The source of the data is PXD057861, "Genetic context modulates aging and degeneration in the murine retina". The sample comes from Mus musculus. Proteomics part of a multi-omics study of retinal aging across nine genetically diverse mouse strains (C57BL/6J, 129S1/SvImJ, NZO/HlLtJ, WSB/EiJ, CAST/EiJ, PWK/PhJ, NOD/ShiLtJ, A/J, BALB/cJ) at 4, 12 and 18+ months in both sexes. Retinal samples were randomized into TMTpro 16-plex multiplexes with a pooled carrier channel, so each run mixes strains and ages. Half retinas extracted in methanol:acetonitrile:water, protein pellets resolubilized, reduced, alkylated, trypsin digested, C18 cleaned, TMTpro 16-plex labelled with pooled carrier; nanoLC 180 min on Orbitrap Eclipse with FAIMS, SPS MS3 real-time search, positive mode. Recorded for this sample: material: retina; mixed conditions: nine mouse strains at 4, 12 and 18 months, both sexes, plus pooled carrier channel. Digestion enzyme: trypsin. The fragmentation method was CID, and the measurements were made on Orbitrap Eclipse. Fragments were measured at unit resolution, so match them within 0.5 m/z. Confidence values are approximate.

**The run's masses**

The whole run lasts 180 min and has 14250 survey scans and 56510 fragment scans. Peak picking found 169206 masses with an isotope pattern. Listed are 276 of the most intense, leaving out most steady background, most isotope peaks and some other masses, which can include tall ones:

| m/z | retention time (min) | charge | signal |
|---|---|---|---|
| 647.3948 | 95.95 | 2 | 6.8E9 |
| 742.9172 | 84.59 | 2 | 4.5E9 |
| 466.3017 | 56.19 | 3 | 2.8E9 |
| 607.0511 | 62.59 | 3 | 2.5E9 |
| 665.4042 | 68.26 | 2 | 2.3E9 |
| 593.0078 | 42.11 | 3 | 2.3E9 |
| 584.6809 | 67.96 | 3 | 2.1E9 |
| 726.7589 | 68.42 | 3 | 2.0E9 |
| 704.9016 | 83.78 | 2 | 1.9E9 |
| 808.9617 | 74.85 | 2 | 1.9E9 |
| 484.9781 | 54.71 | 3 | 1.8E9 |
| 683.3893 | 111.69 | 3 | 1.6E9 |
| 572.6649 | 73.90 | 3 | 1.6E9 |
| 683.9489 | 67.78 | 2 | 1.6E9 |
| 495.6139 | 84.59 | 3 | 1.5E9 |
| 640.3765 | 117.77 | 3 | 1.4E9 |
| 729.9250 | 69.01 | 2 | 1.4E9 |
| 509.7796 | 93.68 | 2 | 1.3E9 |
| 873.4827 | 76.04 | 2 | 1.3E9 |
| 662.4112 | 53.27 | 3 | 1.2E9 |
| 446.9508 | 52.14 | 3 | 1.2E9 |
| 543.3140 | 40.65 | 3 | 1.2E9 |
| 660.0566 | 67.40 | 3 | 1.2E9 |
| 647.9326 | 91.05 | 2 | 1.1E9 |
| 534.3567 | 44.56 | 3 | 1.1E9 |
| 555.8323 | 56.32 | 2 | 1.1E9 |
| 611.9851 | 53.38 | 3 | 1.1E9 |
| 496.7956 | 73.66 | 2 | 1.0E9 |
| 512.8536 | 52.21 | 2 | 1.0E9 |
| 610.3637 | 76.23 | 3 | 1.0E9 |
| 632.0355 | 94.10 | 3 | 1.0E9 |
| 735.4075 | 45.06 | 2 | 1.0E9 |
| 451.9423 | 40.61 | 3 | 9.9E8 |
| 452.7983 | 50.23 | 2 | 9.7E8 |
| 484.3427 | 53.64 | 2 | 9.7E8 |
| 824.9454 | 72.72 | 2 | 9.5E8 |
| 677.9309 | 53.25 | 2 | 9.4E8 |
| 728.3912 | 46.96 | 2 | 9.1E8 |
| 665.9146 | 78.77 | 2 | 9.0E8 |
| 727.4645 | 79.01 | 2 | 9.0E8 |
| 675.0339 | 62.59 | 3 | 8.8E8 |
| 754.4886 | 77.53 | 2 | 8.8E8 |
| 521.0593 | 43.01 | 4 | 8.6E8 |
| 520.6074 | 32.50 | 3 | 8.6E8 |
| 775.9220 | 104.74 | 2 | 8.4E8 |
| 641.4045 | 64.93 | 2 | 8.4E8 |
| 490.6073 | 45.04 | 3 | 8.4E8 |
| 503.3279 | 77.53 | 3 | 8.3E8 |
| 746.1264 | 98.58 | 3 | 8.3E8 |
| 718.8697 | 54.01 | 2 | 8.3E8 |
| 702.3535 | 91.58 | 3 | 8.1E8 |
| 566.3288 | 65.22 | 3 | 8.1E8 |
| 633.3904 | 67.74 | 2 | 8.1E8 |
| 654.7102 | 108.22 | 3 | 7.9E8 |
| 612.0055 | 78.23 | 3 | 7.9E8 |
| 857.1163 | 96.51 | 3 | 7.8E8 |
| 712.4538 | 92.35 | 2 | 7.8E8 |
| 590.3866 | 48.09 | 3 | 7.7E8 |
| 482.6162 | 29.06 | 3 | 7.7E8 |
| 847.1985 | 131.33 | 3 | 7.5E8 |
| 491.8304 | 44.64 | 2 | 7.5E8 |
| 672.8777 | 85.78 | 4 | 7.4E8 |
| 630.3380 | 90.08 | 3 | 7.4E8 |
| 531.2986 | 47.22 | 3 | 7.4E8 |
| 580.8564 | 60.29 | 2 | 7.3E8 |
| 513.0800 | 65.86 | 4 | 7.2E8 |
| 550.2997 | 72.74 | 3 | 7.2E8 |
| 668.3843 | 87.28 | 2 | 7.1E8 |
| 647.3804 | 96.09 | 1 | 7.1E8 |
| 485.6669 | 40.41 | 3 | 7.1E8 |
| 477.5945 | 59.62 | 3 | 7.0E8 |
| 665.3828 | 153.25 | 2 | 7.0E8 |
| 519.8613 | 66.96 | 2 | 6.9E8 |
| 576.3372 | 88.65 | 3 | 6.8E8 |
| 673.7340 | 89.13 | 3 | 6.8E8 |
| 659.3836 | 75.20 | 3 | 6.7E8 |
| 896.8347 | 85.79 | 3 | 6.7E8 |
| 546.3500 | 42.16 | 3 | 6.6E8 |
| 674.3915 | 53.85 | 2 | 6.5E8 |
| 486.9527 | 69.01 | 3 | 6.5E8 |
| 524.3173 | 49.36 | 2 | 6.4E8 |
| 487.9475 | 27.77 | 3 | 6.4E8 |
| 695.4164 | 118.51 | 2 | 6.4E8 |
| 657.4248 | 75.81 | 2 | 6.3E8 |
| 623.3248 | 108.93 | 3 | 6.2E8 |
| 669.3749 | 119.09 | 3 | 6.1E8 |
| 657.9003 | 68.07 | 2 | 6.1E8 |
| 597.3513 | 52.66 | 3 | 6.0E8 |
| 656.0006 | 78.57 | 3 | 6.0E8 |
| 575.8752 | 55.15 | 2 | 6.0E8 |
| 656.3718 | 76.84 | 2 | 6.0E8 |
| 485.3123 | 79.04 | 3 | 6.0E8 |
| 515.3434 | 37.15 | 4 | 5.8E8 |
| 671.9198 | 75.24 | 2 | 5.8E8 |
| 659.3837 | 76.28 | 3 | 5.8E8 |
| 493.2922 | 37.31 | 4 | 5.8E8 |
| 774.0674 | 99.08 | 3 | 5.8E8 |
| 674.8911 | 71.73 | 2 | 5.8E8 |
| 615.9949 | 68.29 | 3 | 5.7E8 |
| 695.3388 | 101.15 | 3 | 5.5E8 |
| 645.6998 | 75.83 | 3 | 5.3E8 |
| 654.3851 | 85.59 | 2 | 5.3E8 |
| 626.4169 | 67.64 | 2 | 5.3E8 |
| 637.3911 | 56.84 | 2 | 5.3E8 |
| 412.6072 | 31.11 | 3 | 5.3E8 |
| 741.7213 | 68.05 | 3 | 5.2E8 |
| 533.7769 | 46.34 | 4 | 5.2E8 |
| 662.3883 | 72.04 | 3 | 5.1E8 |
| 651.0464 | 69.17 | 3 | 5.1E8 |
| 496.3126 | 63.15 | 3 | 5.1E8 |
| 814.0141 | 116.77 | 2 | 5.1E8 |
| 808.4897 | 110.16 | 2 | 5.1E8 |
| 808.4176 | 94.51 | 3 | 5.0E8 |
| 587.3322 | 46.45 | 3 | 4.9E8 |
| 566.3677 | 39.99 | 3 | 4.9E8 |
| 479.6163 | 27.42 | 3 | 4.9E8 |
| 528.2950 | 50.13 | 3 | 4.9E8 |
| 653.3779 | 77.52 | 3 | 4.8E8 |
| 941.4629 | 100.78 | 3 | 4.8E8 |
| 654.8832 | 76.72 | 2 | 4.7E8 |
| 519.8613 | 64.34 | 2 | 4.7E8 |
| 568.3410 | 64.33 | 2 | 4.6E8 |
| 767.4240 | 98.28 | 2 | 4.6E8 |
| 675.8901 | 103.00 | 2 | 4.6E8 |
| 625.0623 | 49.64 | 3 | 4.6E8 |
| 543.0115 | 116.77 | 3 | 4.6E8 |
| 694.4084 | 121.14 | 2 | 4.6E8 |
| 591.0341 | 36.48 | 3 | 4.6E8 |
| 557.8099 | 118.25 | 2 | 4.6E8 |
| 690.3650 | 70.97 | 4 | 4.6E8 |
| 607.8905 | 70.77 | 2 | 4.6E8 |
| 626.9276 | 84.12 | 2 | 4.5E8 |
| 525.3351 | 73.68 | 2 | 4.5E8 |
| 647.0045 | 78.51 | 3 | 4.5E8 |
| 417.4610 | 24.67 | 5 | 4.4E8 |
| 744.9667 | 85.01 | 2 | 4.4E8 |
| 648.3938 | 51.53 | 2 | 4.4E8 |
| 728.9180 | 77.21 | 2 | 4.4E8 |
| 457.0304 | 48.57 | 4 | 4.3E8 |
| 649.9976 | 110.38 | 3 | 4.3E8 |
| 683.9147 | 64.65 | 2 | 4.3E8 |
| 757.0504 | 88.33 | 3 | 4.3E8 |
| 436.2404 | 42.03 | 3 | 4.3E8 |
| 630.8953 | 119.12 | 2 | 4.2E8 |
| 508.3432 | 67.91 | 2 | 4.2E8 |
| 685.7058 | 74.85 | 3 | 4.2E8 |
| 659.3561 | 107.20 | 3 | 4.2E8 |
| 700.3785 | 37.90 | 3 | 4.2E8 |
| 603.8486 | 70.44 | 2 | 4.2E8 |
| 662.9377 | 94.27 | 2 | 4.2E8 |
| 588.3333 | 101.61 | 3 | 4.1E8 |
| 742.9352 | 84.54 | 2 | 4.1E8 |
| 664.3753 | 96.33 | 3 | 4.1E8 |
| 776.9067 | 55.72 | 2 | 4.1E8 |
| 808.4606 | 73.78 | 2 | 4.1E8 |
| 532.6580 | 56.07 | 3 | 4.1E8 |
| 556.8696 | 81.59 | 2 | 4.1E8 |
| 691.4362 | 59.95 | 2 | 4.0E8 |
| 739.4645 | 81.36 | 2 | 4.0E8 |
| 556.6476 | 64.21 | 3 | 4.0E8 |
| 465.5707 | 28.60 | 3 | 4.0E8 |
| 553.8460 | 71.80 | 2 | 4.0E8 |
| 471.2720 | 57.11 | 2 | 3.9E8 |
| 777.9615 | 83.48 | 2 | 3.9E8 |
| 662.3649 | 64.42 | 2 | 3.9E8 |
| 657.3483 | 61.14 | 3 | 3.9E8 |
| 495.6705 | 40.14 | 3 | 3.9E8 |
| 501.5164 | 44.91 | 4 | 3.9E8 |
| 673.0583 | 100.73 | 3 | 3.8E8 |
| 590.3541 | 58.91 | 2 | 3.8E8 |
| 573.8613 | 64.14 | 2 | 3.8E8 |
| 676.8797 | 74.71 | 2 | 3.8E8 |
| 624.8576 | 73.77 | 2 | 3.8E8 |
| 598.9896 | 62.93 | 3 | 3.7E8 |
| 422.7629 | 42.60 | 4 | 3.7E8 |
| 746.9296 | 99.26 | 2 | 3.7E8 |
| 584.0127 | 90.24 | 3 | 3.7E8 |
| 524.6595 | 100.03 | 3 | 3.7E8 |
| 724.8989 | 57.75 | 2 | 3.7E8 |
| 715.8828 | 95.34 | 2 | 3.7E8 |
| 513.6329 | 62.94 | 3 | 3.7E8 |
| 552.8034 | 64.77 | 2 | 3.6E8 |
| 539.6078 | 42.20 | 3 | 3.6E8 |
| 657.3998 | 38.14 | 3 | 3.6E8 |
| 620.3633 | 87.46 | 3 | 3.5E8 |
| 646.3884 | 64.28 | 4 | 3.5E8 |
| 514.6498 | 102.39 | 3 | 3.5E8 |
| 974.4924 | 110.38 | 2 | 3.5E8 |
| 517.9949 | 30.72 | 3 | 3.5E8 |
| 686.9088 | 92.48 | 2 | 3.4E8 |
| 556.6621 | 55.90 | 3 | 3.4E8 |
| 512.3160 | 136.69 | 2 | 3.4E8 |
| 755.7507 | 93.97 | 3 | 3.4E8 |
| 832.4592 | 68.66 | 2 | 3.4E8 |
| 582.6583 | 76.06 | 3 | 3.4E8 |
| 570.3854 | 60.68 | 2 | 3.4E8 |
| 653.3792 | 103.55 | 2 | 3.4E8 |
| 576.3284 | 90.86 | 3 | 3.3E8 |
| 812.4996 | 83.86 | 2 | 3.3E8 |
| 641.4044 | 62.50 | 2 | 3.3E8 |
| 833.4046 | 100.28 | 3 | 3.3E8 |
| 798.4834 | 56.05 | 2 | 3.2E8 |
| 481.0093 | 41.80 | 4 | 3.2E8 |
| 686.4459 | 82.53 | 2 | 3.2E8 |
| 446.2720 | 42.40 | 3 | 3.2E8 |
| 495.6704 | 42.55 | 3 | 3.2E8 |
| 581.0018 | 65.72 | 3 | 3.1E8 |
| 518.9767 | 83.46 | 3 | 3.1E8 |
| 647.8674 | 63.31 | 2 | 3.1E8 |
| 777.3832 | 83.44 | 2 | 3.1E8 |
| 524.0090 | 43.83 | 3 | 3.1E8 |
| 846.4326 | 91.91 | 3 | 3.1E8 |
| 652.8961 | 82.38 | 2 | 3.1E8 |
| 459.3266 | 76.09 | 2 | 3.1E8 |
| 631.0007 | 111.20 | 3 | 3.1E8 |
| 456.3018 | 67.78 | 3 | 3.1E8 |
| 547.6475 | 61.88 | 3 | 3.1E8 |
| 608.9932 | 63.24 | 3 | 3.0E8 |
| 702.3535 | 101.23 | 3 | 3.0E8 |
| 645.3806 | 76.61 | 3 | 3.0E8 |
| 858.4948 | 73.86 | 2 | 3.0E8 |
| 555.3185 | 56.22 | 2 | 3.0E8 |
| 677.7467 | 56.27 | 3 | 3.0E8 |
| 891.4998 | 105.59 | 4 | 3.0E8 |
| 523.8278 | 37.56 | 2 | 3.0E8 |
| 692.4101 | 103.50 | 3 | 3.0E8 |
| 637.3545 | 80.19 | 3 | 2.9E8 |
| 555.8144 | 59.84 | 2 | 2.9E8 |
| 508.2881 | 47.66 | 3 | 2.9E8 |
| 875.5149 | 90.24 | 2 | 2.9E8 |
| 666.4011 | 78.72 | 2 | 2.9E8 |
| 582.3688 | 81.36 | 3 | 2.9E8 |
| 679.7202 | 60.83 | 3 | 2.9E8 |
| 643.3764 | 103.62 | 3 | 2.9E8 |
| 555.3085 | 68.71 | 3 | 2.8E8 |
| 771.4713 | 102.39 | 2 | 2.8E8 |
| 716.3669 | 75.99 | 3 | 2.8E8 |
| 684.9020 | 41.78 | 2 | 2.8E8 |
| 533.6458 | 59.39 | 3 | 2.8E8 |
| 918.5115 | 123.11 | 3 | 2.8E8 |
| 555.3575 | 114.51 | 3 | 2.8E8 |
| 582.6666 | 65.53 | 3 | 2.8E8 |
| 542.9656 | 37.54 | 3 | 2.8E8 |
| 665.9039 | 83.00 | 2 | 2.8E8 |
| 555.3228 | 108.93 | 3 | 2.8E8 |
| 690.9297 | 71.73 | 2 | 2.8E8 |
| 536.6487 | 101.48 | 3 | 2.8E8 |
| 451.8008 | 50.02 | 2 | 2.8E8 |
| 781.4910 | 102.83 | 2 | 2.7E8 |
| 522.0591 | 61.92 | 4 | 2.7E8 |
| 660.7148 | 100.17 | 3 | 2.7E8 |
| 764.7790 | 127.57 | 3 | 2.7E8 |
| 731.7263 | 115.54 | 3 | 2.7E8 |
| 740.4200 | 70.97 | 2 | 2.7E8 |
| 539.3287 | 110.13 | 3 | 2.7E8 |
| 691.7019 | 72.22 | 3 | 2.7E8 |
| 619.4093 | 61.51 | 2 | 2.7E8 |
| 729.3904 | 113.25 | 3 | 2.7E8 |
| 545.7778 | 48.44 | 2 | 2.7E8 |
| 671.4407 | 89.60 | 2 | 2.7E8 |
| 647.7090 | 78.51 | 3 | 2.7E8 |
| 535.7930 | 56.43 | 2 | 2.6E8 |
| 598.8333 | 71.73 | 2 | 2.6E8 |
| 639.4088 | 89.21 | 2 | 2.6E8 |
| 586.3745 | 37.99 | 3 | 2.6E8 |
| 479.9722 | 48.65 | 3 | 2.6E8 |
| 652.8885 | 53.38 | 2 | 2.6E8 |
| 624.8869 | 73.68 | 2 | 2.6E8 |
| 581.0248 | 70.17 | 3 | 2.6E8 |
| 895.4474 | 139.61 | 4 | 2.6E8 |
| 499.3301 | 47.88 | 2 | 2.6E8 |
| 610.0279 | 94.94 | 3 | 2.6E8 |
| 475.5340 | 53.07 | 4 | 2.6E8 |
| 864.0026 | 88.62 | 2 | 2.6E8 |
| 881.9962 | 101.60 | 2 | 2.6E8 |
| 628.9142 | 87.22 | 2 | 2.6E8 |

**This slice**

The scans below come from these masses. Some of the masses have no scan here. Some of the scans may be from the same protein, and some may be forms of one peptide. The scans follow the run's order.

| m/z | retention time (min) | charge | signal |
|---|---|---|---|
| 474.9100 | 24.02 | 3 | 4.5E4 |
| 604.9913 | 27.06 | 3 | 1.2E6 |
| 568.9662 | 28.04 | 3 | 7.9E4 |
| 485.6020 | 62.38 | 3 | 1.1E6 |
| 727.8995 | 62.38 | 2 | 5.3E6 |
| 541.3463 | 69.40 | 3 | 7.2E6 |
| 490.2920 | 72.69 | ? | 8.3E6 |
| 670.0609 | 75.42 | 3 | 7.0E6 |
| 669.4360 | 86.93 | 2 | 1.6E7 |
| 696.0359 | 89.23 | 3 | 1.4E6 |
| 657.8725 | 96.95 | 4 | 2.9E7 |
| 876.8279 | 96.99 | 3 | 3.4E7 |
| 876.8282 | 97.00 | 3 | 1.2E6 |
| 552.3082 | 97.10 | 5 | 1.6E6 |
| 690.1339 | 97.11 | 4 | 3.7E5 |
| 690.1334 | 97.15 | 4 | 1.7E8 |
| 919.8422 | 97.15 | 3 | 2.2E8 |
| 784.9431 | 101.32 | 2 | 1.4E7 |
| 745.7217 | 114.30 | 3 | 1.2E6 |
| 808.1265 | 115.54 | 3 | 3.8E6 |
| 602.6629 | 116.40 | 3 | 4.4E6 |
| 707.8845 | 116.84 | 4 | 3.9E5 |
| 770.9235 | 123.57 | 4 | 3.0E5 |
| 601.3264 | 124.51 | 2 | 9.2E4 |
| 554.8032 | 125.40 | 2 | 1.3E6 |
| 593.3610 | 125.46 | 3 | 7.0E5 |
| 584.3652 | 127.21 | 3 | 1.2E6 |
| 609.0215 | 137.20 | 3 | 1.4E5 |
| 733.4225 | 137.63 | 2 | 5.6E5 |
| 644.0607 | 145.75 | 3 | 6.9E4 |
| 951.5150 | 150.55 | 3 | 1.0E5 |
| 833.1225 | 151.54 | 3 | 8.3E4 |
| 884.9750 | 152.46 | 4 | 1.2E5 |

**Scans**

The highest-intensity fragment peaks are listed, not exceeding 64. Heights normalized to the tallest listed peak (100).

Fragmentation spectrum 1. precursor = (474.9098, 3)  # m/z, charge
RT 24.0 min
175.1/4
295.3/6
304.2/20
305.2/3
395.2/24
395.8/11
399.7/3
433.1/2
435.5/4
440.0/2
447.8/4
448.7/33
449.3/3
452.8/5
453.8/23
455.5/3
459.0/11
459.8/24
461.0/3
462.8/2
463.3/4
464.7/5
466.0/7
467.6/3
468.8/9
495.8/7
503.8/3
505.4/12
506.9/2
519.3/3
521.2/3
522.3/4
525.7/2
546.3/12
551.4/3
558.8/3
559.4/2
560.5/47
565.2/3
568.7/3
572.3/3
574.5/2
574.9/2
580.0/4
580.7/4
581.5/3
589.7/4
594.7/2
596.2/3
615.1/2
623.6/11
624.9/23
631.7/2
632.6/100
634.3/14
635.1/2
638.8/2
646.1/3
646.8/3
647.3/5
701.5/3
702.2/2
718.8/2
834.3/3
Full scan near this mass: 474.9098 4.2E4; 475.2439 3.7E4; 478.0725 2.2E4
Assigned peaks: 175.1 = y1 +R | 304.2 = y2 +E | 395.2 = y6++ | 459.8 = y7++ +E | 505.4 = b2 +[+304.2071]-AE | 634.3 = b3 +E | 834.3 = b5 +AE | 560.5 = b7++ +RE | 624.9 = b8++ +E | 635.1 = b3 iso1
Sequences that fit: {"[+304.2071]-AEEAEREER": 0.99}

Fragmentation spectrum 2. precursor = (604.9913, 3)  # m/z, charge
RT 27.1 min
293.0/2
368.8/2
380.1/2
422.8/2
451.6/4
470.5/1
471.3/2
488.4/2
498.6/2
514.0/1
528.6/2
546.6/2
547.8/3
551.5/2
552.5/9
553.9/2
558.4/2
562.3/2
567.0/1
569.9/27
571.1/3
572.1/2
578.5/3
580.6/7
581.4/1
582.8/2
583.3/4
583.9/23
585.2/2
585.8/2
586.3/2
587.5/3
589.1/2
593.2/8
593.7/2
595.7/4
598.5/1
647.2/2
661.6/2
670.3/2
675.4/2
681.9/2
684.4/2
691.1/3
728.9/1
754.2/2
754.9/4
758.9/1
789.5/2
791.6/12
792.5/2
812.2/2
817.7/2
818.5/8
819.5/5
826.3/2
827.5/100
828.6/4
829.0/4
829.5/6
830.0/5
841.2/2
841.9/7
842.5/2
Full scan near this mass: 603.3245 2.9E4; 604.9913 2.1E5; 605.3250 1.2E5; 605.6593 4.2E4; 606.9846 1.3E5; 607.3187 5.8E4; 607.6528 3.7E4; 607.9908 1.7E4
Assigned peaks: 580.6 = y2 +EK[+304.2071] | 552.5 = b8++ | 581.4 = y2 iso1
Sequences that fit: {"[+304.2071]-RPSSGGEEEEK[+304.2071]": 0.90}

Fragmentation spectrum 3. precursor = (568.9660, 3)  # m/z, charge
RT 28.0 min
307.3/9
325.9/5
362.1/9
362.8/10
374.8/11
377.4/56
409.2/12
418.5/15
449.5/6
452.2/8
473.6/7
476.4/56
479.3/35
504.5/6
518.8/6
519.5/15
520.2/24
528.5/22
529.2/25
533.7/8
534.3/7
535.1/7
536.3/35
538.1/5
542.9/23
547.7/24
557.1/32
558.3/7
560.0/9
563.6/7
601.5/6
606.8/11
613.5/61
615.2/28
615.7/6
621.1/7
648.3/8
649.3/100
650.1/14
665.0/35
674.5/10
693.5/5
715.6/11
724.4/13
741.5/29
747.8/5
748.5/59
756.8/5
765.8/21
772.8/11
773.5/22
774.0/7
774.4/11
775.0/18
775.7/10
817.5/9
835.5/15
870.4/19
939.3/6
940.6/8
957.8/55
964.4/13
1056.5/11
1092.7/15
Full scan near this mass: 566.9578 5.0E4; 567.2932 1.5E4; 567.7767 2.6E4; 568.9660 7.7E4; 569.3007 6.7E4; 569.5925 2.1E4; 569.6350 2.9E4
Assigned peaks: 377.4 = y3 +TTR | 476.4 = y4 +V | 613.5 = y5 +H | 307.3 = y5++ | 741.5 = y6 +Q | 870.4 = y7 +E | 957.8 = y8 +S | 479.3 = y8++ | 1056.5 = y9 +V | 529.2 = y9++ | 449.5 = b2 +[+304.2071]-SG | 649.3 = b4 +AE | 748.5 = b5 +V | 835.5 = b6 +S | 418.5 = b6++ | 964.4 = b7 +E | 1092.7 = b8 +Q | 615.2 = b9++ +H | 665.0 = b10++ +V | 715.6 = b11++ +T | 765.8 = b12++ +T | 817.5 = b6-H2O
Sequences that fit: {"[+304.2071]-SGAEVSEQHVTTR": 0.99}

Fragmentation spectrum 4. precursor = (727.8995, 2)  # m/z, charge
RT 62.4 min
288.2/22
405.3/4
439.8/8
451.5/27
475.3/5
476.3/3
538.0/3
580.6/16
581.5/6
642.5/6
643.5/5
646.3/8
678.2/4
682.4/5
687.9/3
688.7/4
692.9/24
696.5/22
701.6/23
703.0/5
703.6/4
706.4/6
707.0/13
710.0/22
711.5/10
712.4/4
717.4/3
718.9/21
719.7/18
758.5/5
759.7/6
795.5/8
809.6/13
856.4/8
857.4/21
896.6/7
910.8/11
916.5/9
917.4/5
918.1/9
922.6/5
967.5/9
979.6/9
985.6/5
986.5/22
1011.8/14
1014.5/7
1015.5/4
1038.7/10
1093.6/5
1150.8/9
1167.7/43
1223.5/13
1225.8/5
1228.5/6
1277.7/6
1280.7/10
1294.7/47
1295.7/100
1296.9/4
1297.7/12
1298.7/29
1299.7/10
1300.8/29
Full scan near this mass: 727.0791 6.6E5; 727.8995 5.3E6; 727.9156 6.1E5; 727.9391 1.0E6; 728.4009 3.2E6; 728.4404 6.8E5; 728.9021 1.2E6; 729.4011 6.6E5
Assigned peaks: 288.2 = y2 +LR | 646.3 = y6 | 759.7 = y7 +I | 922.6 = y8 +Y | 979.6 = y9 +G | 1093.6 = y10 +N | 696.5 = b4 | 809.6 = b5 +I | 896.6 = b6 +S | 967.5 = b7 +A | 1038.7 = b8 +A | 1167.7 = b9 +E | 1280.7 = b10 +L | 1150.8 = b9-NH3 | 718.9 = precursor-H2O++
Sequences that fit: {"[+304.2071]-GNGYISAAELR": 0.99}

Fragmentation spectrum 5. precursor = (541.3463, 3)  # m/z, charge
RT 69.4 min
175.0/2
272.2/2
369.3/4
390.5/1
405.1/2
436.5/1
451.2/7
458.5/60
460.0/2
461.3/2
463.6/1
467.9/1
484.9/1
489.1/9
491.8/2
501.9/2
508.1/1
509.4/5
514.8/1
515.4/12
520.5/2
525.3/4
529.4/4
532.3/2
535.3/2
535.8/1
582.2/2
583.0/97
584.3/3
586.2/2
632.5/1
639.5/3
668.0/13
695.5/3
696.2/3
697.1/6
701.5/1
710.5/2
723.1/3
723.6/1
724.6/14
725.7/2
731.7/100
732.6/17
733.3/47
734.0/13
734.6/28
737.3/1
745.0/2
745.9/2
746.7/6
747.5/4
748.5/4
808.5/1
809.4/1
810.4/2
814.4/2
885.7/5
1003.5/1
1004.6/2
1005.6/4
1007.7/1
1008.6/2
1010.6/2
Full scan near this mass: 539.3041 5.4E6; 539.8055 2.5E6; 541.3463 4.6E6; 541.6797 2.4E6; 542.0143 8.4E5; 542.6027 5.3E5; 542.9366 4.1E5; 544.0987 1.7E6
Assigned peaks: 458.5 = y4 | 885.7 = y8 | 369.3 = b1++ +[+304.2071]-K[+304.2071] | 525.3 = b4++ +ALQ | 583.0 = b5++ +D | 639.5 = b6++ +L | 668.0 = b7++ +G | 724.6 = b8++ +L
Sequences that fit: {"[+304.2071]-K[+304.2071]ALQDLGLR": 0.99}

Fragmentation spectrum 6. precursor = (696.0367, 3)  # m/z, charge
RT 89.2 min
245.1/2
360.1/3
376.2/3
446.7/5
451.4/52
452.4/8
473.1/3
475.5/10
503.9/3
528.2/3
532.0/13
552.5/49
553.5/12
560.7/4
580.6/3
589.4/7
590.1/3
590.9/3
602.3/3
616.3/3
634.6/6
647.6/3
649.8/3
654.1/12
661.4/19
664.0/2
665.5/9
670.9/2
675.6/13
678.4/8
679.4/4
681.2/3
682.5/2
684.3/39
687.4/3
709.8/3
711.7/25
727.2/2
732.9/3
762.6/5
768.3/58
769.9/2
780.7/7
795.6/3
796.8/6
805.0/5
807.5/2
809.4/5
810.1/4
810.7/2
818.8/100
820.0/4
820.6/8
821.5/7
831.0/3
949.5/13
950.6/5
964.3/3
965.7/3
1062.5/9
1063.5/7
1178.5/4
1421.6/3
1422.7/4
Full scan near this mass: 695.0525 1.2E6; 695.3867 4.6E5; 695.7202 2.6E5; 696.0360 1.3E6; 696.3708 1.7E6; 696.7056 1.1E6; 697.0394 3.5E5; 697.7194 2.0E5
Assigned peaks: 451.4 = y1 +K[+304.2071] | 552.5 = y2 +T | 665.5 = y3 +L | 780.7 = y4 +D | 727.2 = y9++ | 376.2 = b1 +[+304.2071]-A | 820.6 = b5 | 949.5 = b6 +E | 475.5 = b6++ | 1062.5 = b7 +L | 532.0 = b7++ | 589.4 = b8++ +D | 654.1 = b9++ +E | 1421.6 = b10 +D | 711.7 = b10++ | 768.3 = b11++ +L | 818.8 = b12++ +T | 647.6 = y3-H2O | 762.6 = y4-H2O | 452.4 = y1 iso1 | 553.5 = y2 iso1 | 950.6 = b6 iso1 | 1063.5 = b7 iso1
Sequences that fit: {"[+304.2071]-ANGSWELDEDLTK[+304.2071]": 0.99}

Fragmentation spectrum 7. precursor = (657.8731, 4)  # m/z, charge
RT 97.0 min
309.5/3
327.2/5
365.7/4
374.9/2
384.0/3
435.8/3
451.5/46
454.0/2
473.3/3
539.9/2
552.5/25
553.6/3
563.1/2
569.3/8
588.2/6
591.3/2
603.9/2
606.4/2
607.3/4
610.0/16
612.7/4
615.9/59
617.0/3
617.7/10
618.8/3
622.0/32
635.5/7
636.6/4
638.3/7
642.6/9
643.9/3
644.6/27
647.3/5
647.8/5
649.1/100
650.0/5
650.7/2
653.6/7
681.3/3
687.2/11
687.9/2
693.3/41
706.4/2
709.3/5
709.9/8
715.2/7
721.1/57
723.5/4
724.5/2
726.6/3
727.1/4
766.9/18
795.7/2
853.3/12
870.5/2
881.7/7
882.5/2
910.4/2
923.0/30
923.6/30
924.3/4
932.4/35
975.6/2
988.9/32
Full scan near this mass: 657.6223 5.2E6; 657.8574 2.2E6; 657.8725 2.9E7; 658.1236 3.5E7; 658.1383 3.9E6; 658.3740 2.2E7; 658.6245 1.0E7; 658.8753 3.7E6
Assigned peaks: 451.5 = y1 +K[+304.2071] | 552.5 = y2 +T | 723.5 = b4 | 709.9 = b7++ +FDK[+304.2071] | 853.3 = b10++ +DGD | 881.7 = b11++ +G | 932.4 = b12++ +T | 988.9 = b13++ +I | 635.5 = y3-H2O | 923.0 = b12-H2O++ | 766.9 = b8++ or y4 | 553.6 = y2 iso1 | 724.5 = b4 iso1
Sequences that fit: {"[+304.2071]-AFSLFDK[+304.2071]DGDGTITTK[+304.2071]": 0.99}

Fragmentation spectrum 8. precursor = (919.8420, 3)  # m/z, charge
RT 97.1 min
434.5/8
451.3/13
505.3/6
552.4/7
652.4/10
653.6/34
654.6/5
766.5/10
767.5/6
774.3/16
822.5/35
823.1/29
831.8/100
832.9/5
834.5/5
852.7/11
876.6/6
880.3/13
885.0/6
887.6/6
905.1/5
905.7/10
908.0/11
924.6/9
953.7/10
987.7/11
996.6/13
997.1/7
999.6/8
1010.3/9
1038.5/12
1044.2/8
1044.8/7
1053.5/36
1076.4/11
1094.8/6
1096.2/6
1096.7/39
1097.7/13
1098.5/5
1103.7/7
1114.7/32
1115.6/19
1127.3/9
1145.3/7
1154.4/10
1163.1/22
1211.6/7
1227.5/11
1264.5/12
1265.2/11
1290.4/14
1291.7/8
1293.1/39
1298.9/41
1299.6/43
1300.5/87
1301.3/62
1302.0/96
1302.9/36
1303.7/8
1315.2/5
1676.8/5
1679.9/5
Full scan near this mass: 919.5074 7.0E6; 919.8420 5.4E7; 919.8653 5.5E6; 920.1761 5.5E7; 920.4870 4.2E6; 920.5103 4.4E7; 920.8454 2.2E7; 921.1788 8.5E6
Against scan 7, the neutral mass is about 129.04 Da heavier. Shared peaks include that scan's y1 and y2. Shifted by that mass, divided by the ion's charge: that scan's b4 to 852.7 (b5 here), b7++ to 774.3 (b8++ here), b12++ to 996.6 (b13++ here).
Assigned peaks: 451.3 = y1 +K[+304.2071] | 552.4 = y2 +T | 653.6 = y3 +T | 766.5 = y4 +I | 924.6 = y6 +GT | 1096.7 = y8 +GD | 1211.6 = y9 +D | 822.5 = y10++ +K[+304.2071] | 880.3 = y11++ +D | 953.7 = y12++ +F | 1010.3 = y13++ +L | 1127.3 = y15++ +FS | 1163.1 = y16++ +A | 505.3 = b2 +[+304.2071]-EA | 652.4 = b3 +F | 852.7 = b5 +SL | 999.6 = b6 +F | 1114.7 = b7 +D | 774.3 = b8++ +K[+304.2071] | 831.8 = b9++ +D | 996.6 = b13++ | 1103.7 = b15++ +IT | 1154.4 = b16++ +T | 834.5 = b5-H2O | 987.7 = b13-H2O++ | 1044.2 = b14-H2O++ | 1094.8 = b15-H2O++ | 1145.3 = b16-H2O++ | 1053.5 = b14++ or y14++ | 654.6 = y3 iso1 | 767.5 = y4 iso1 | 1097.7 = y8 iso1 | 1115.6 = b7 iso1
Sequences that fit: {"[+304.2071]-EAFSLFDK[+304.2071]DGDGTITTK[+304.2071]": 0.99}

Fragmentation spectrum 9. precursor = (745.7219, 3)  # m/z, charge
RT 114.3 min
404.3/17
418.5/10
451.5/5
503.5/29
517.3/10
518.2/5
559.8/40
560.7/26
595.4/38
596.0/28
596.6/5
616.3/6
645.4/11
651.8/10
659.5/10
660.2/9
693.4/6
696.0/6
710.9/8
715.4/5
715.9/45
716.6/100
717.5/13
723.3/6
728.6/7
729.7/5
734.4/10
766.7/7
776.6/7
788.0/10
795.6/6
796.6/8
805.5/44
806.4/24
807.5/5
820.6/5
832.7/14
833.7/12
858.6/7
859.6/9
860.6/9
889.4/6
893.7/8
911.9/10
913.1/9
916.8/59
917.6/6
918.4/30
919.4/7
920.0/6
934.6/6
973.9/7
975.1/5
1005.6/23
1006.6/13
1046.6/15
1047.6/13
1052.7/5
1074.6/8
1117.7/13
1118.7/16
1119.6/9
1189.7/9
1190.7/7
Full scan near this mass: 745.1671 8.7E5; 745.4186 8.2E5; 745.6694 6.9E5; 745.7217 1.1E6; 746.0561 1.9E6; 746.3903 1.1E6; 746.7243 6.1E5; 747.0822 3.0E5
Assigned peaks: 404.3 = y3 +NDR | 517.3 = y4 +L | 645.4 = y5 +Q | 805.5 = y6 +C[+57.0215] | 918.4 = y7 +L | 1046.6 = y8 +Q | 1117.7 = y9 +A | 832.7 = y14++ | 418.5 = b1 +[+304.2071]-I | 858.6 = b6 | 1005.6 = b7 +F | 503.5 = b7++ | 1118.7 = b8 +L | 1189.7 = b9 +A | 595.4 = b9++ | 659.5 = b10++ +Q | 715.9 = b11++ +L | 916.8 = b14++ +C[+57.0215]QL | 806.4 = y6 iso1 | 919.4 = y7 iso1 | 1006.6 = b7 iso1 | 1119.6 = b8 iso1 | 1190.7 = b9 iso1
Sequences that fit: {"[+304.2071]-IGPNDGFLAQLC[+57.0215]QLNDR": 0.99}

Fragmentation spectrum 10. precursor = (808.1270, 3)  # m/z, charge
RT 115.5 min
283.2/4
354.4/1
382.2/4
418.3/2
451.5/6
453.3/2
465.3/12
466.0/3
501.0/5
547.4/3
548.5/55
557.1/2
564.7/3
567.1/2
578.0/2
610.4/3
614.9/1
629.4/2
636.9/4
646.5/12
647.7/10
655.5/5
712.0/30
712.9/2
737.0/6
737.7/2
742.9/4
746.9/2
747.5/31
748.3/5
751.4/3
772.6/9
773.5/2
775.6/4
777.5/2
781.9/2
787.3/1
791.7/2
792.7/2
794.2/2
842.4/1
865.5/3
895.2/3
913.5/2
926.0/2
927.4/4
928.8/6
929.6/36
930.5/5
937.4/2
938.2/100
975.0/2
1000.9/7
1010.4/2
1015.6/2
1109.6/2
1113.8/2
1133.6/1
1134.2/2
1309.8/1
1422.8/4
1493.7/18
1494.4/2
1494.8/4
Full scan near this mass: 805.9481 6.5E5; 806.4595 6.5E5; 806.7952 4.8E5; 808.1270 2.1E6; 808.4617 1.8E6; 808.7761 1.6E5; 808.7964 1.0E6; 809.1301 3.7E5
Assigned peaks: 451.5 = y1 +K[+304.2071] | 548.5 = y2 +P | 775.6 = y4 +QV | 929.6 = y6 +PG | 465.3 = y6++ | 501.0 = y7++ +A | 865.5 = b5 | 1109.6 = b7 +PF | 1309.8 = b9 +SL | 655.5 = b9++ | 1422.8 = b10 +L | 712.0 = b10++ | 1493.7 = b11 +A | 747.5 = b11++ | 938.2 = b15++ | 646.5 = b9-H2O++ | 930.5 = y6 iso1
Sequences that fit: {"[+304.2071]-ITGEC[+57.0215]PFSLLAPGQVPK[+304.2071]": 0.99}

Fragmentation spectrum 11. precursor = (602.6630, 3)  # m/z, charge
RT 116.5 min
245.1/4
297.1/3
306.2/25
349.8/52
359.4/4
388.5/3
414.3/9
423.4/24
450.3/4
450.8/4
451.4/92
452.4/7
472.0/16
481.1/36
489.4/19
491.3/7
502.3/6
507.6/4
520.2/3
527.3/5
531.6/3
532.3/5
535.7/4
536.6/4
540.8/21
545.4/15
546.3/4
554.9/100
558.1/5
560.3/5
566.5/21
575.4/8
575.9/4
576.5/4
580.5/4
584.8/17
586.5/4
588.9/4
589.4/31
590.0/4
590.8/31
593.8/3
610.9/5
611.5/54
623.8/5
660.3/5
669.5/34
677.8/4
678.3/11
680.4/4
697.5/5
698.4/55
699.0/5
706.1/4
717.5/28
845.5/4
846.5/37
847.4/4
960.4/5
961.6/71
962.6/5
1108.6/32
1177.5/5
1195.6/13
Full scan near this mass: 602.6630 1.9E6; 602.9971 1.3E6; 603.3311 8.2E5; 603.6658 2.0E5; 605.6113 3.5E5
Assigned peaks: 451.4 = y1 +K[+304.2071] | 611.5 = y2 +C[+57.0215] | 306.2 = y2++ | 698.4 = y3 +S | 349.8 = y3++ | 845.5 = y4 +F | 423.4 = y4++ | 960.4 = y5 +D | 545.4 = y6++ +E | 491.3 = b1 +[+304.2071]-W | 717.5 = b3 +LL | 846.5 = b4 +E | 961.6 = b5 +D | 1108.6 = b6 +F | 554.9 = b6++ | 1195.6 = b7 +S | 678.3 = b8++ +C[+57.0215] | 680.4 = y3-H2O | 414.3 = y4-H2O++ | 472.0 = y5-H2O++ | 586.5 = b2-H2O | 589.4 = b7-H2O++ | 669.5 = b8-H2O++ | 481.1 = y5++ or b5++ | 452.4 = y1 iso1 | 847.4 = b4 iso1 | 962.6 = b5 iso1
Sequences that fit: {"[+304.2071]-WLLEDFSC[+57.0215]K[+304.2071]": 0.99}

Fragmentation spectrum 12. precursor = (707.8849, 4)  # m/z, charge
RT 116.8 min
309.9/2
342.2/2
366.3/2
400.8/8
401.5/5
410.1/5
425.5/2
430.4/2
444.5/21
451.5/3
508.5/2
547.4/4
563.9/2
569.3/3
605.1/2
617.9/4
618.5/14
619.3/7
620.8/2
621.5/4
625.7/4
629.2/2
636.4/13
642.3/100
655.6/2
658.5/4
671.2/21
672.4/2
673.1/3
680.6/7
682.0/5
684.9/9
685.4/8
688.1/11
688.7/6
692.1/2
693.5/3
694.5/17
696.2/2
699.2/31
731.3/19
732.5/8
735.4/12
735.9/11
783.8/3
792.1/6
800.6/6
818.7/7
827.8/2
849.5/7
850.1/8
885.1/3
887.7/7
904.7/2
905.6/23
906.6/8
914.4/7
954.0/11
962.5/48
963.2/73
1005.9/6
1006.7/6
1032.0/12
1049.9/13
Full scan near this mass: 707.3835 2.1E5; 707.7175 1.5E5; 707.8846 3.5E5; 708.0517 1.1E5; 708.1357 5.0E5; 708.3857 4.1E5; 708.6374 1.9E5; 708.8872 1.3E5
Assigned peaks: 684.9 = y8++ | 735.4 = y9++ +T | 792.1 = y10++ +L | 962.5 = y13++ +PED | 642.3 = y13+++ | 1049.9 = y15++ +SS | 547.4 = b2 +[+304.2071]-EL | 618.5 = b3 +A | 818.7 = b5 +LS | 905.6 = b6 +S | 731.3 = b11++ | 800.6 = b5-H2O | 954.0 = y13-H2O++ or y13-NH3++ | 619.3 = b3 iso1 | 906.6 = b6 iso1
Sequences that fit: {"[+304.2071]-ELALSSPEDLTQDFEELK[+304.2071]R": 0.99}

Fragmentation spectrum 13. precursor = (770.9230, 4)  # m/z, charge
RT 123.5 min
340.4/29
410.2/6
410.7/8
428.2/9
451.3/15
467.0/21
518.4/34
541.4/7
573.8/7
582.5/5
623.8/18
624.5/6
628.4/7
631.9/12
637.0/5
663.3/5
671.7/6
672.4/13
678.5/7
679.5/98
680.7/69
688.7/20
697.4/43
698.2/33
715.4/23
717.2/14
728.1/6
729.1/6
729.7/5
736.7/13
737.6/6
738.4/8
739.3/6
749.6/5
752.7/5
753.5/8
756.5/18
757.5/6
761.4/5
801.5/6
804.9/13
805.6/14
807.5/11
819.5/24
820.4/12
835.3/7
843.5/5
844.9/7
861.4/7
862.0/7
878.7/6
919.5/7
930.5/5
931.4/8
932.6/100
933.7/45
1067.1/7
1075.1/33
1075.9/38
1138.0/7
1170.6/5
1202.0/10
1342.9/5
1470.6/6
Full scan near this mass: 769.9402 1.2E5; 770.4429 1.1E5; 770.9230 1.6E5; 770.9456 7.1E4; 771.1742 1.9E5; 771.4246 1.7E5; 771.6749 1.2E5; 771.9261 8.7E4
Assigned peaks: 451.3 = y1 +K[+304.2071] | 582.5 = y2 +M | 679.5 = y3 +P | 340.4 = y3++ | 807.5 = y4 +Q | 878.7 = y5 +A | 697.4 = y10++ | 761.4 = y11++ +Q | 804.9 = y12++ +S | 919.5 = y14++ +DL | 1075.1 = y17++ +PTN | 518.4 = b2 +[+304.2071]-NV | 672.4 = b4 +PG | 819.5 = b5 +F | 932.6 = b6 +L | 467.0 = b6++ | 736.7 = b11++ | 1202.0 = b20++ | 801.5 = b5-H2O | 728.1 = b11-H2O++ | 820.4 = b5 iso1 | 933.7 = b6 iso1
Sequences that fit: {"[+304.2071]-NVPGFLPTNDLSQPTGFLAQPMK[+304.2071]": 0.99}

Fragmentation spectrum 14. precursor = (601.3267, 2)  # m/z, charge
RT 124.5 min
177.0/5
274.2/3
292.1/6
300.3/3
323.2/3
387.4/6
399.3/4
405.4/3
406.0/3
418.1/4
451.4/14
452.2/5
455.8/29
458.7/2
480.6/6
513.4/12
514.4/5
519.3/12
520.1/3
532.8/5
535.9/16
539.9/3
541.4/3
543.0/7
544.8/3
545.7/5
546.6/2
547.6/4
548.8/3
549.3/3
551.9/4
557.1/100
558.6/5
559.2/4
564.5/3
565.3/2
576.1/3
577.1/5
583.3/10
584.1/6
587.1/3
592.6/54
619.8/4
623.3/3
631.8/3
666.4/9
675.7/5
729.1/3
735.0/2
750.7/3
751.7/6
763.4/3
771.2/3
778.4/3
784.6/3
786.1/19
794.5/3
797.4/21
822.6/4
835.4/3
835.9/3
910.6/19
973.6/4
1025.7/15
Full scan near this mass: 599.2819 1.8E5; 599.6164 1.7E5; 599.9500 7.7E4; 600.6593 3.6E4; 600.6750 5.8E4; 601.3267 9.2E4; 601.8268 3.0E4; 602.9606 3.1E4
Assigned peaks: 177.0 = y2 +SA | 292.1 = y3 +D | 519.3 = b2 +[+304.2071]-IT | 666.4 = b3 +F | 797.4 = b4 +M | 910.6 = b5 +L | 1025.7 = b6 +D | 274.2 = y3-H2O | 592.6 = precursor-H2O++
Sequences that fit: {"[+304.2071]-ITFMLDSA": 0.99}

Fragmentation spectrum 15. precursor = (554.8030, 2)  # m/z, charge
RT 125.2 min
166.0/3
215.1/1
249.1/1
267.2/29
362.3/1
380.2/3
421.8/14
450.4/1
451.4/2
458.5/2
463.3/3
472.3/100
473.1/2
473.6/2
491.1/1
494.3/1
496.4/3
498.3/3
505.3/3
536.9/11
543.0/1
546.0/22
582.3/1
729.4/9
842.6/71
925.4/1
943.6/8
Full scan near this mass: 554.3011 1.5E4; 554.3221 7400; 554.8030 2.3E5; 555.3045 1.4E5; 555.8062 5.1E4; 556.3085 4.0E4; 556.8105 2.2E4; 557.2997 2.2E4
Assigned peaks: 166.0 = y1 +F | 267.2 = y2 +T | 380.2 = y3 +I | 729.4 = b4 | 842.6 = b5 +I | 943.6 = b6 +T | 546.0 = precursor-H2O++
Sequences that fit: {"[+304.2071]-GYGFITF": 0.99}

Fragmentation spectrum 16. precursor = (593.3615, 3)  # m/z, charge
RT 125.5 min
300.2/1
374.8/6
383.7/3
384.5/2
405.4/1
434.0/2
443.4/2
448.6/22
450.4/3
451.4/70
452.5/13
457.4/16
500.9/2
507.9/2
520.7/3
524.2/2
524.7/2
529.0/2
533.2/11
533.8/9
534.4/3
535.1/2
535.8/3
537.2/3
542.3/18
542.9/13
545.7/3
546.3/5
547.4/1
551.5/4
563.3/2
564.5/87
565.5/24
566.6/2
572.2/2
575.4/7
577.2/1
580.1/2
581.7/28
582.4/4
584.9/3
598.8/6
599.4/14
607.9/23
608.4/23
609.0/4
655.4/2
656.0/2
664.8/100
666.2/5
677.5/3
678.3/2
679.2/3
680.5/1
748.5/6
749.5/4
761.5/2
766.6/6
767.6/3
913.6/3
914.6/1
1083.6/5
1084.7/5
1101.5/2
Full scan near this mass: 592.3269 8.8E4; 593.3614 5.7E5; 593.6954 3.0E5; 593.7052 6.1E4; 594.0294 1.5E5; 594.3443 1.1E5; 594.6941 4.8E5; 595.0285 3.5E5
Assigned peaks: 451.4 = y1 +K[+304.2071] | 564.5 = y2 +L | 766.6 = b4 | 913.6 = b5 +F | 457.4 = b5++ | 551.5 = b7++ +ST | 664.8 = b9++ +LL | 748.5 = b4-H2O | 448.6 = b5-H2O++ | 1083.6 = b7-H2O | 1084.7 = b7-NH3 | 607.9 = b8++ or y8++ | 452.5 = y1 iso1 | 767.6 = b4 iso1 | 914.6 = b5 iso1
Sequences that fit: {"[+304.2071]-FLNSFSTLLK[+304.2071]": 0.99}

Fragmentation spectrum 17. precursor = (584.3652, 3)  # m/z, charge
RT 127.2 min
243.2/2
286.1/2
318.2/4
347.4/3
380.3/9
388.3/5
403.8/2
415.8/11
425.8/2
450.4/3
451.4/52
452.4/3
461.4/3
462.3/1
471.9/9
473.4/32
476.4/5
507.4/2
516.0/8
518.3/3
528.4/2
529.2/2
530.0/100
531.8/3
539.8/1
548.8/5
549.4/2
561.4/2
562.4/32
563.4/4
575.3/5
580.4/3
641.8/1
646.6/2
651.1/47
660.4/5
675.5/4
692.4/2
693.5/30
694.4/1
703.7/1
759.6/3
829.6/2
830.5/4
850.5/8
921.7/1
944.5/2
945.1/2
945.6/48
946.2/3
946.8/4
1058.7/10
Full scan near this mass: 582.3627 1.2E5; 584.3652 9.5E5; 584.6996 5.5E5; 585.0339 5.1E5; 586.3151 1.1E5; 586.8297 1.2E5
Assigned peaks: 451.4 = y1 +K[+304.2071] | 580.4 = y2 +E | 693.5 = y3 +L | 347.4 = y3++ | 403.8 = y4++ +I | 921.7 = y5 +D | 461.4 = y5++ | 660.4 = b3 +[+304.2071]-LLE | 759.6 = b4 +V | 380.3 = b4++ | 830.5 = b5 +A | 415.8 = b5++ | 945.6 = b6 +D | 473.4 = b6++ | 1058.7 = b7 +I | 530.0 = b7++ | 651.1 = b9++ +LE | 562.4 = y2-H2O | 675.5 = y3-H2O | 694.4 = y3 iso1
Sequences that fit: {"[+304.2071]-LLEVADILEK[+304.2071]": 0.99}

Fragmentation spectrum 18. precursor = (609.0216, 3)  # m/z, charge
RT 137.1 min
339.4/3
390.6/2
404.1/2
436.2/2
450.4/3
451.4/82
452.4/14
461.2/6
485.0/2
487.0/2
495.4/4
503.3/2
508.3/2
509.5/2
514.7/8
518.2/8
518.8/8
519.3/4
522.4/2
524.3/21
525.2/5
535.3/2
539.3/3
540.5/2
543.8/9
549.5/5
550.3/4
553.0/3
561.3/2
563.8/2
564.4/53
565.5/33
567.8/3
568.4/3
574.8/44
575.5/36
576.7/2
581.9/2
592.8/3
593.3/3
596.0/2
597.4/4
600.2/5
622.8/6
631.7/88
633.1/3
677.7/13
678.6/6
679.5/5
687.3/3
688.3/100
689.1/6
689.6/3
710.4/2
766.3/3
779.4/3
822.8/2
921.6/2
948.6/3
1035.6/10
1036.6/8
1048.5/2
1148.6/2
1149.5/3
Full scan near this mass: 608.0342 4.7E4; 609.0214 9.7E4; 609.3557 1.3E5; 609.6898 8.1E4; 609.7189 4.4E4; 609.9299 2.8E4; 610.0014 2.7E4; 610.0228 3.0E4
Assigned peaks: 451.4 = y1 +K[+304.2071] | 564.4 = y2 +L | 677.7 = y3 +L | 549.5 = b2 +[+304.2071]-ED | 921.6 = b4 +WW | 1035.6 = b5 +N | 518.2 = b5++ | 1148.6 = b6 +L | 574.8 = b6++ | 631.7 = b7++ +L | 688.3 = b8++ +L | 452.4 = y1 iso1 | 678.6 = y3 iso1 | 1036.6 = b5 iso1
Sequences that fit: {"[+304.2071]-EDWWNLLLK[+304.2071]": 0.99}

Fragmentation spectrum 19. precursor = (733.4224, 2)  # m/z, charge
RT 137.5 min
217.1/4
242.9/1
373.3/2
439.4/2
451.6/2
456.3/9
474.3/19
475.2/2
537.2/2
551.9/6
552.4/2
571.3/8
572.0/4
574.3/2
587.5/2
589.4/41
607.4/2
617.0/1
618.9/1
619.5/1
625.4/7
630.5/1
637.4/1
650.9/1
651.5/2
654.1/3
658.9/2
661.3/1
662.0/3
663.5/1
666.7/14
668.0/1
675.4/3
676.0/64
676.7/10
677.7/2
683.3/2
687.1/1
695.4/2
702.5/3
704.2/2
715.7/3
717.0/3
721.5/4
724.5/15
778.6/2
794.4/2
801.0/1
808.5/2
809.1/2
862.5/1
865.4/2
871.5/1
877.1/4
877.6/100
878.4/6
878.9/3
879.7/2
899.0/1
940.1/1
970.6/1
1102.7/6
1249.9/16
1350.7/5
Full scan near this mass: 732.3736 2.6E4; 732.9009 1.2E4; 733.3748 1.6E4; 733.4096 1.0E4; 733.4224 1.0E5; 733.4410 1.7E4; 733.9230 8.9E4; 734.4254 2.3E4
Assigned peaks: no assignments
Sequences that fit: unassigned

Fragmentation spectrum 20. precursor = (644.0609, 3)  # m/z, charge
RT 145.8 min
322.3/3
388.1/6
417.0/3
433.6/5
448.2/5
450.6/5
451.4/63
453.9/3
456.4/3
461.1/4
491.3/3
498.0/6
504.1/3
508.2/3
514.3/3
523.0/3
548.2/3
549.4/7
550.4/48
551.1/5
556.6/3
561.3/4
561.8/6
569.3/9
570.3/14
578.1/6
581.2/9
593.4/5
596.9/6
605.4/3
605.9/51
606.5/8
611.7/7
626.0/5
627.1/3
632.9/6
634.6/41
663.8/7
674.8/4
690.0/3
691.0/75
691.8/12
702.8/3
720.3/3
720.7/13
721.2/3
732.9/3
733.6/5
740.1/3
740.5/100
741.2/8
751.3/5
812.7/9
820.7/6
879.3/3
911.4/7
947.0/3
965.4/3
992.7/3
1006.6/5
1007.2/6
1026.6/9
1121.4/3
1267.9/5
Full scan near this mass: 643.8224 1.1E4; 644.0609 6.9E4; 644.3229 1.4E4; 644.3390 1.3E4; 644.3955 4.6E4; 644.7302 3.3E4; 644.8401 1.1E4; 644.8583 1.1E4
Assigned peaks: 451.4 = y1 +K[+304.2071] | 720.7 = y10++ | 491.3 = b2 +[+304.2071]-AD | 578.1 = b8++ | 1267.9 = b9 +L | 634.6 = b9++ | 740.5 = b11++ +PN[+0.9840] | 569.3 = b8-H2O++ | 550.4 = a3
Sequences that fit: {"[+304.2071]-ADSLHRLGLPN[+0.9840]K[+304.2071]": 0.25, "[+304.2071]-ADSLHRLGLPNK[+304.2071] isolated at M+1": 0.15}
Deamidation and a 13C precursor both add about 1 Da.

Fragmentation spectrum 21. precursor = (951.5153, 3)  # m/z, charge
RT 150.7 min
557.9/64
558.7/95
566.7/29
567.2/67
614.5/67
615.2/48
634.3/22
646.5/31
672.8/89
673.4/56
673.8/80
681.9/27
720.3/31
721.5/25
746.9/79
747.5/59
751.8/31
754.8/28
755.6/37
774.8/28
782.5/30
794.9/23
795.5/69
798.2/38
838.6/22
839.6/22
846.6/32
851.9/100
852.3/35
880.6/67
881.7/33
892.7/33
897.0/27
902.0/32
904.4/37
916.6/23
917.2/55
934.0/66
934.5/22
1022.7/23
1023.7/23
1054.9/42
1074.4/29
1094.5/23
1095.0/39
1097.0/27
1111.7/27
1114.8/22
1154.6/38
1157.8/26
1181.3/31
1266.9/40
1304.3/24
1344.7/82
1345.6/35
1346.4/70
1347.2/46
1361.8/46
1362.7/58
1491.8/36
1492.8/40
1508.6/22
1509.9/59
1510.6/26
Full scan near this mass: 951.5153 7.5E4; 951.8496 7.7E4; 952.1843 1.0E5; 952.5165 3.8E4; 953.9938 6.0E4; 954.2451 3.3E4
Assigned peaks: 720.3 = y6 | 1094.5 = y9 +TLC[+57.0215] | 1361.8 = y12 +PAV | 754.8 = y13++ +F | 904.4 = y16++ +SLV | 747.5 = b4 | 846.6 = b5 +V | 1344.7 = b10 | 1491.8 = b11 +F | 794.9 = b12++ +P | 1114.8 = b8-H2O | 1345.6 = b10 iso1 | 1492.8 = b11 iso1
Sequences that fit: {"[+304.2071]-VDEVVAQSLVFPAVTLC[+57.0215]NLNGFR": 0.90}

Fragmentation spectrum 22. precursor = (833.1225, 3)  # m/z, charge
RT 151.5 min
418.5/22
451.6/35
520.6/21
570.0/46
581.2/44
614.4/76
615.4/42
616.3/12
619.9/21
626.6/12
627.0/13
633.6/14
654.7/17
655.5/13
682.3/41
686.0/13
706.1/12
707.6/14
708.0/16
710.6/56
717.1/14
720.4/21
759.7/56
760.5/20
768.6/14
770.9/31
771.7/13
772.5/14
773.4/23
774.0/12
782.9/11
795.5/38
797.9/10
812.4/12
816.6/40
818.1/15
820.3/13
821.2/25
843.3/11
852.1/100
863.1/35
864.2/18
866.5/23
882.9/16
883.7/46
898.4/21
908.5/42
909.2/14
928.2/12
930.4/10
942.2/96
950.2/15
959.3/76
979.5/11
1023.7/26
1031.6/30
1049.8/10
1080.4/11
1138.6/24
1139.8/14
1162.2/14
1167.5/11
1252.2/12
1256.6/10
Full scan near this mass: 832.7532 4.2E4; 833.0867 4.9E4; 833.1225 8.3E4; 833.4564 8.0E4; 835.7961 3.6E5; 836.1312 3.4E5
Assigned peaks: 581.2 = y5 | 682.3 = y6 +T | 795.5 = y7 +L | 866.5 = y8 +A | 979.5 = y9 +L | 1256.6 = b9 | 710.6 = b10++ +Y | 816.6 = b12++ +VL | 852.1 = b13++ +A | 908.5 = b14++ +L | 959.3 = b15++ +T | 1162.2 = b19++ | 843.3 = b13-H2O++ | 418.5 = b1 or y4
Sequences that fit: {"[+304.2071]-ISPDLPDTIYVLALTYDGAR": 0.90}

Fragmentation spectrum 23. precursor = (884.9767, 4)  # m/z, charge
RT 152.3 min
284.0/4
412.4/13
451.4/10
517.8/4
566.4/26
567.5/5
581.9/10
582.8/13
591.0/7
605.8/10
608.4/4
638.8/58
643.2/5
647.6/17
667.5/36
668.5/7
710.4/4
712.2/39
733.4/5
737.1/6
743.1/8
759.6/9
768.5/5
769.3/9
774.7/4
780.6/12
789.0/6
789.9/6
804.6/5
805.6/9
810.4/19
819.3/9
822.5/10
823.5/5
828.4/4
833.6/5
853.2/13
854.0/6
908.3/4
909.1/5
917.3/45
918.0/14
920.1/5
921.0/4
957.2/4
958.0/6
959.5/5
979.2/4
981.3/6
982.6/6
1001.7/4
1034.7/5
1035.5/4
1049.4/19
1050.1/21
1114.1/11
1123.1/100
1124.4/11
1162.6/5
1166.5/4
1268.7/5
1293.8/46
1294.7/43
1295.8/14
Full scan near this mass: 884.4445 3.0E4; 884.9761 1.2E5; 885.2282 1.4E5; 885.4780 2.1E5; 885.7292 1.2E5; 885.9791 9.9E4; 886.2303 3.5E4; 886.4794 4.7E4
Assigned peaks: 451.4 = y1 +K[+304.2071] | 566.4 = y2 +D | 667.5 = y3 +T | 780.6 = y4 +L | 605.8 = y8++ | 712.2 = y10++ +PD | 768.5 = y11++ +L | 819.3 = y12++ +T | 917.3 = y14++ +PV | 981.3 = y15++ +Q | 833.6 = b6 | 1293.8 = b10 | 647.6 = b10++ | 853.2 = b13++ +PWQ | 1001.7 = b16++ +PVT | 1162.6 = b9-H2O | 1049.4 = b17-H2O++ | 805.6 = a6 | 567.5 = y2 iso1 | 668.5 = y3 iso1 | 1294.7 = b10 iso1
Sequences that fit: {"[+304.2071]-LVGSTADMTLPWQPVTLPDPEGFLTDK[+304.2071]": 0.99}

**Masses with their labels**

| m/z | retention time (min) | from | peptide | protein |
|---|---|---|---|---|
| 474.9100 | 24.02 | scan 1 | [+304.2071]-AEEAEREER | Ddrgk1 |
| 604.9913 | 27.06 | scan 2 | [+304.2071]-RPSSGGEEEEK[+304.2071] | Ccar2 |
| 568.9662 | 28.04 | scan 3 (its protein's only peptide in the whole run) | [+304.2071]-SGAEVSEQHVTTR | Rp1 (rests on one peptide) |
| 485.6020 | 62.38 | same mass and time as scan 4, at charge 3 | [+304.2071]-GNGYISAAELR | Calm1 |
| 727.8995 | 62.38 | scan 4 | [+304.2071]-GNGYISAAELR | Calm1 |
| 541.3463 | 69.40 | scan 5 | [+304.2071]-K[+304.2071]ALQDLGLR | Ddah2 |
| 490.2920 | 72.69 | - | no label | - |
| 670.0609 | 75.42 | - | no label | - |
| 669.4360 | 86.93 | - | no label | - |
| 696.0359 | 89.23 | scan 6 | [+304.2071]-ANGSWELDEDLTK[+304.2071] | Vwa5a |
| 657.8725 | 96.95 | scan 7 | [+304.2071]-AFSLFDK[+304.2071]DGDGTITTK[+304.2071] | Calm1 |
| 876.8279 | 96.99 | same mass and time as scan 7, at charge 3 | [+304.2071]-AFSLFDK[+304.2071]DGDGTITTK[+304.2071] | Calm1 |
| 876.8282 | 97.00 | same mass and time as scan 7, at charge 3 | [+304.2071]-AFSLFDK[+304.2071]DGDGTITTK[+304.2071] | Calm1 |
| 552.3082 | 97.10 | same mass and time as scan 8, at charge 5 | [+304.2071]-EAFSLFDK[+304.2071]DGDGTITTK[+304.2071] | Calm1 |
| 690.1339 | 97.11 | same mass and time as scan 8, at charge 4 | [+304.2071]-EAFSLFDK[+304.2071]DGDGTITTK[+304.2071] | Calm1 |
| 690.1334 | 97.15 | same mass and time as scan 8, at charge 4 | [+304.2071]-EAFSLFDK[+304.2071]DGDGTITTK[+304.2071] | Calm1 |
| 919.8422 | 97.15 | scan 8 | [+304.2071]-EAFSLFDK[+304.2071]DGDGTITTK[+304.2071] | Calm1 |
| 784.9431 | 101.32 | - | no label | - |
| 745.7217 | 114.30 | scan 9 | [+304.2071]-IGPNDGFLAQLC[+57.0215]QLNDR | Dusp3 |
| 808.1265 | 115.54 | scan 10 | [+304.2071]-ITGEC[+57.0215]PFSLLAPGQVPK[+304.2071] | Gucy1a1 |
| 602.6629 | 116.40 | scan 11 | [+304.2071]-WLLEDFSC[+57.0215]K[+304.2071] | Gpr37 |
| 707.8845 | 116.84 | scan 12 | [+304.2071]-ELALSSPEDLTQDFEELK[+304.2071]R | Map1a |
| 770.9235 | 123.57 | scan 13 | [+304.2071]-NVPGFLPTNDLSQPTGFLAQPMK[+304.2071] | Cnot1 |
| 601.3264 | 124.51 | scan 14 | [+304.2071]-ITFMLDSA | Ublcp1 |
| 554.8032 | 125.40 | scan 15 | [+304.2071]-GYGFITF | Rbm39 (or a close relative) |
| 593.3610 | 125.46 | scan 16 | [+304.2071]-FLNSFSTLLK[+304.2071] | Gucy1a1 |
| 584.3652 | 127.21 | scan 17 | [+304.2071]-LLEVADILEK[+304.2071] | Grpel1 |
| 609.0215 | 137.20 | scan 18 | [+304.2071]-EDWWNLLLK[+304.2071] | Gtf3c3 |
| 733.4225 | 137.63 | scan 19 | no label | - |
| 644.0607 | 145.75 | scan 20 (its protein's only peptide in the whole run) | [+304.2071]-ADSLHRLGLPN[+0.9840]K[+304.2071] (only a guess) | Tsc2, if the peptide is right (rests on one peptide) |
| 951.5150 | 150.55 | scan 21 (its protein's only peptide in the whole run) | [+304.2071]-VDEVVAQSLVFPAVTLC[+57.0215]NLNGFR | Asic2 (rests on one peptide) |
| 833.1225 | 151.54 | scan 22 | [+304.2071]-ISPDLPDTIYVLALTYDGAR | Gpr37 |
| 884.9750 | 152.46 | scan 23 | [+304.2071]-LVGSTADMTLPWQPVTLPDPEGFLTDK[+304.2071] | Irf3 |

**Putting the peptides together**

- Scans 4, 7 and 8: 3 peptides of Calmodulin-1 (Calm1, P0DP26). These scans cover residues 15-31 and 97-107 of its 149 residues.
- Scans 10 and 16: 2 peptides of Guanylate cyclase soluble subunit alpha-1 (Gucy1a1, Q9ERL9). These scans cover residues 11-27 and 162-171 of its 691 residues.
- Scans 11 and 22: 2 peptides of Prosaposin receptor GPR37 (Gpr37, Q9QY42). These scans cover residues 314-322 and 410-429 of its 600 residues.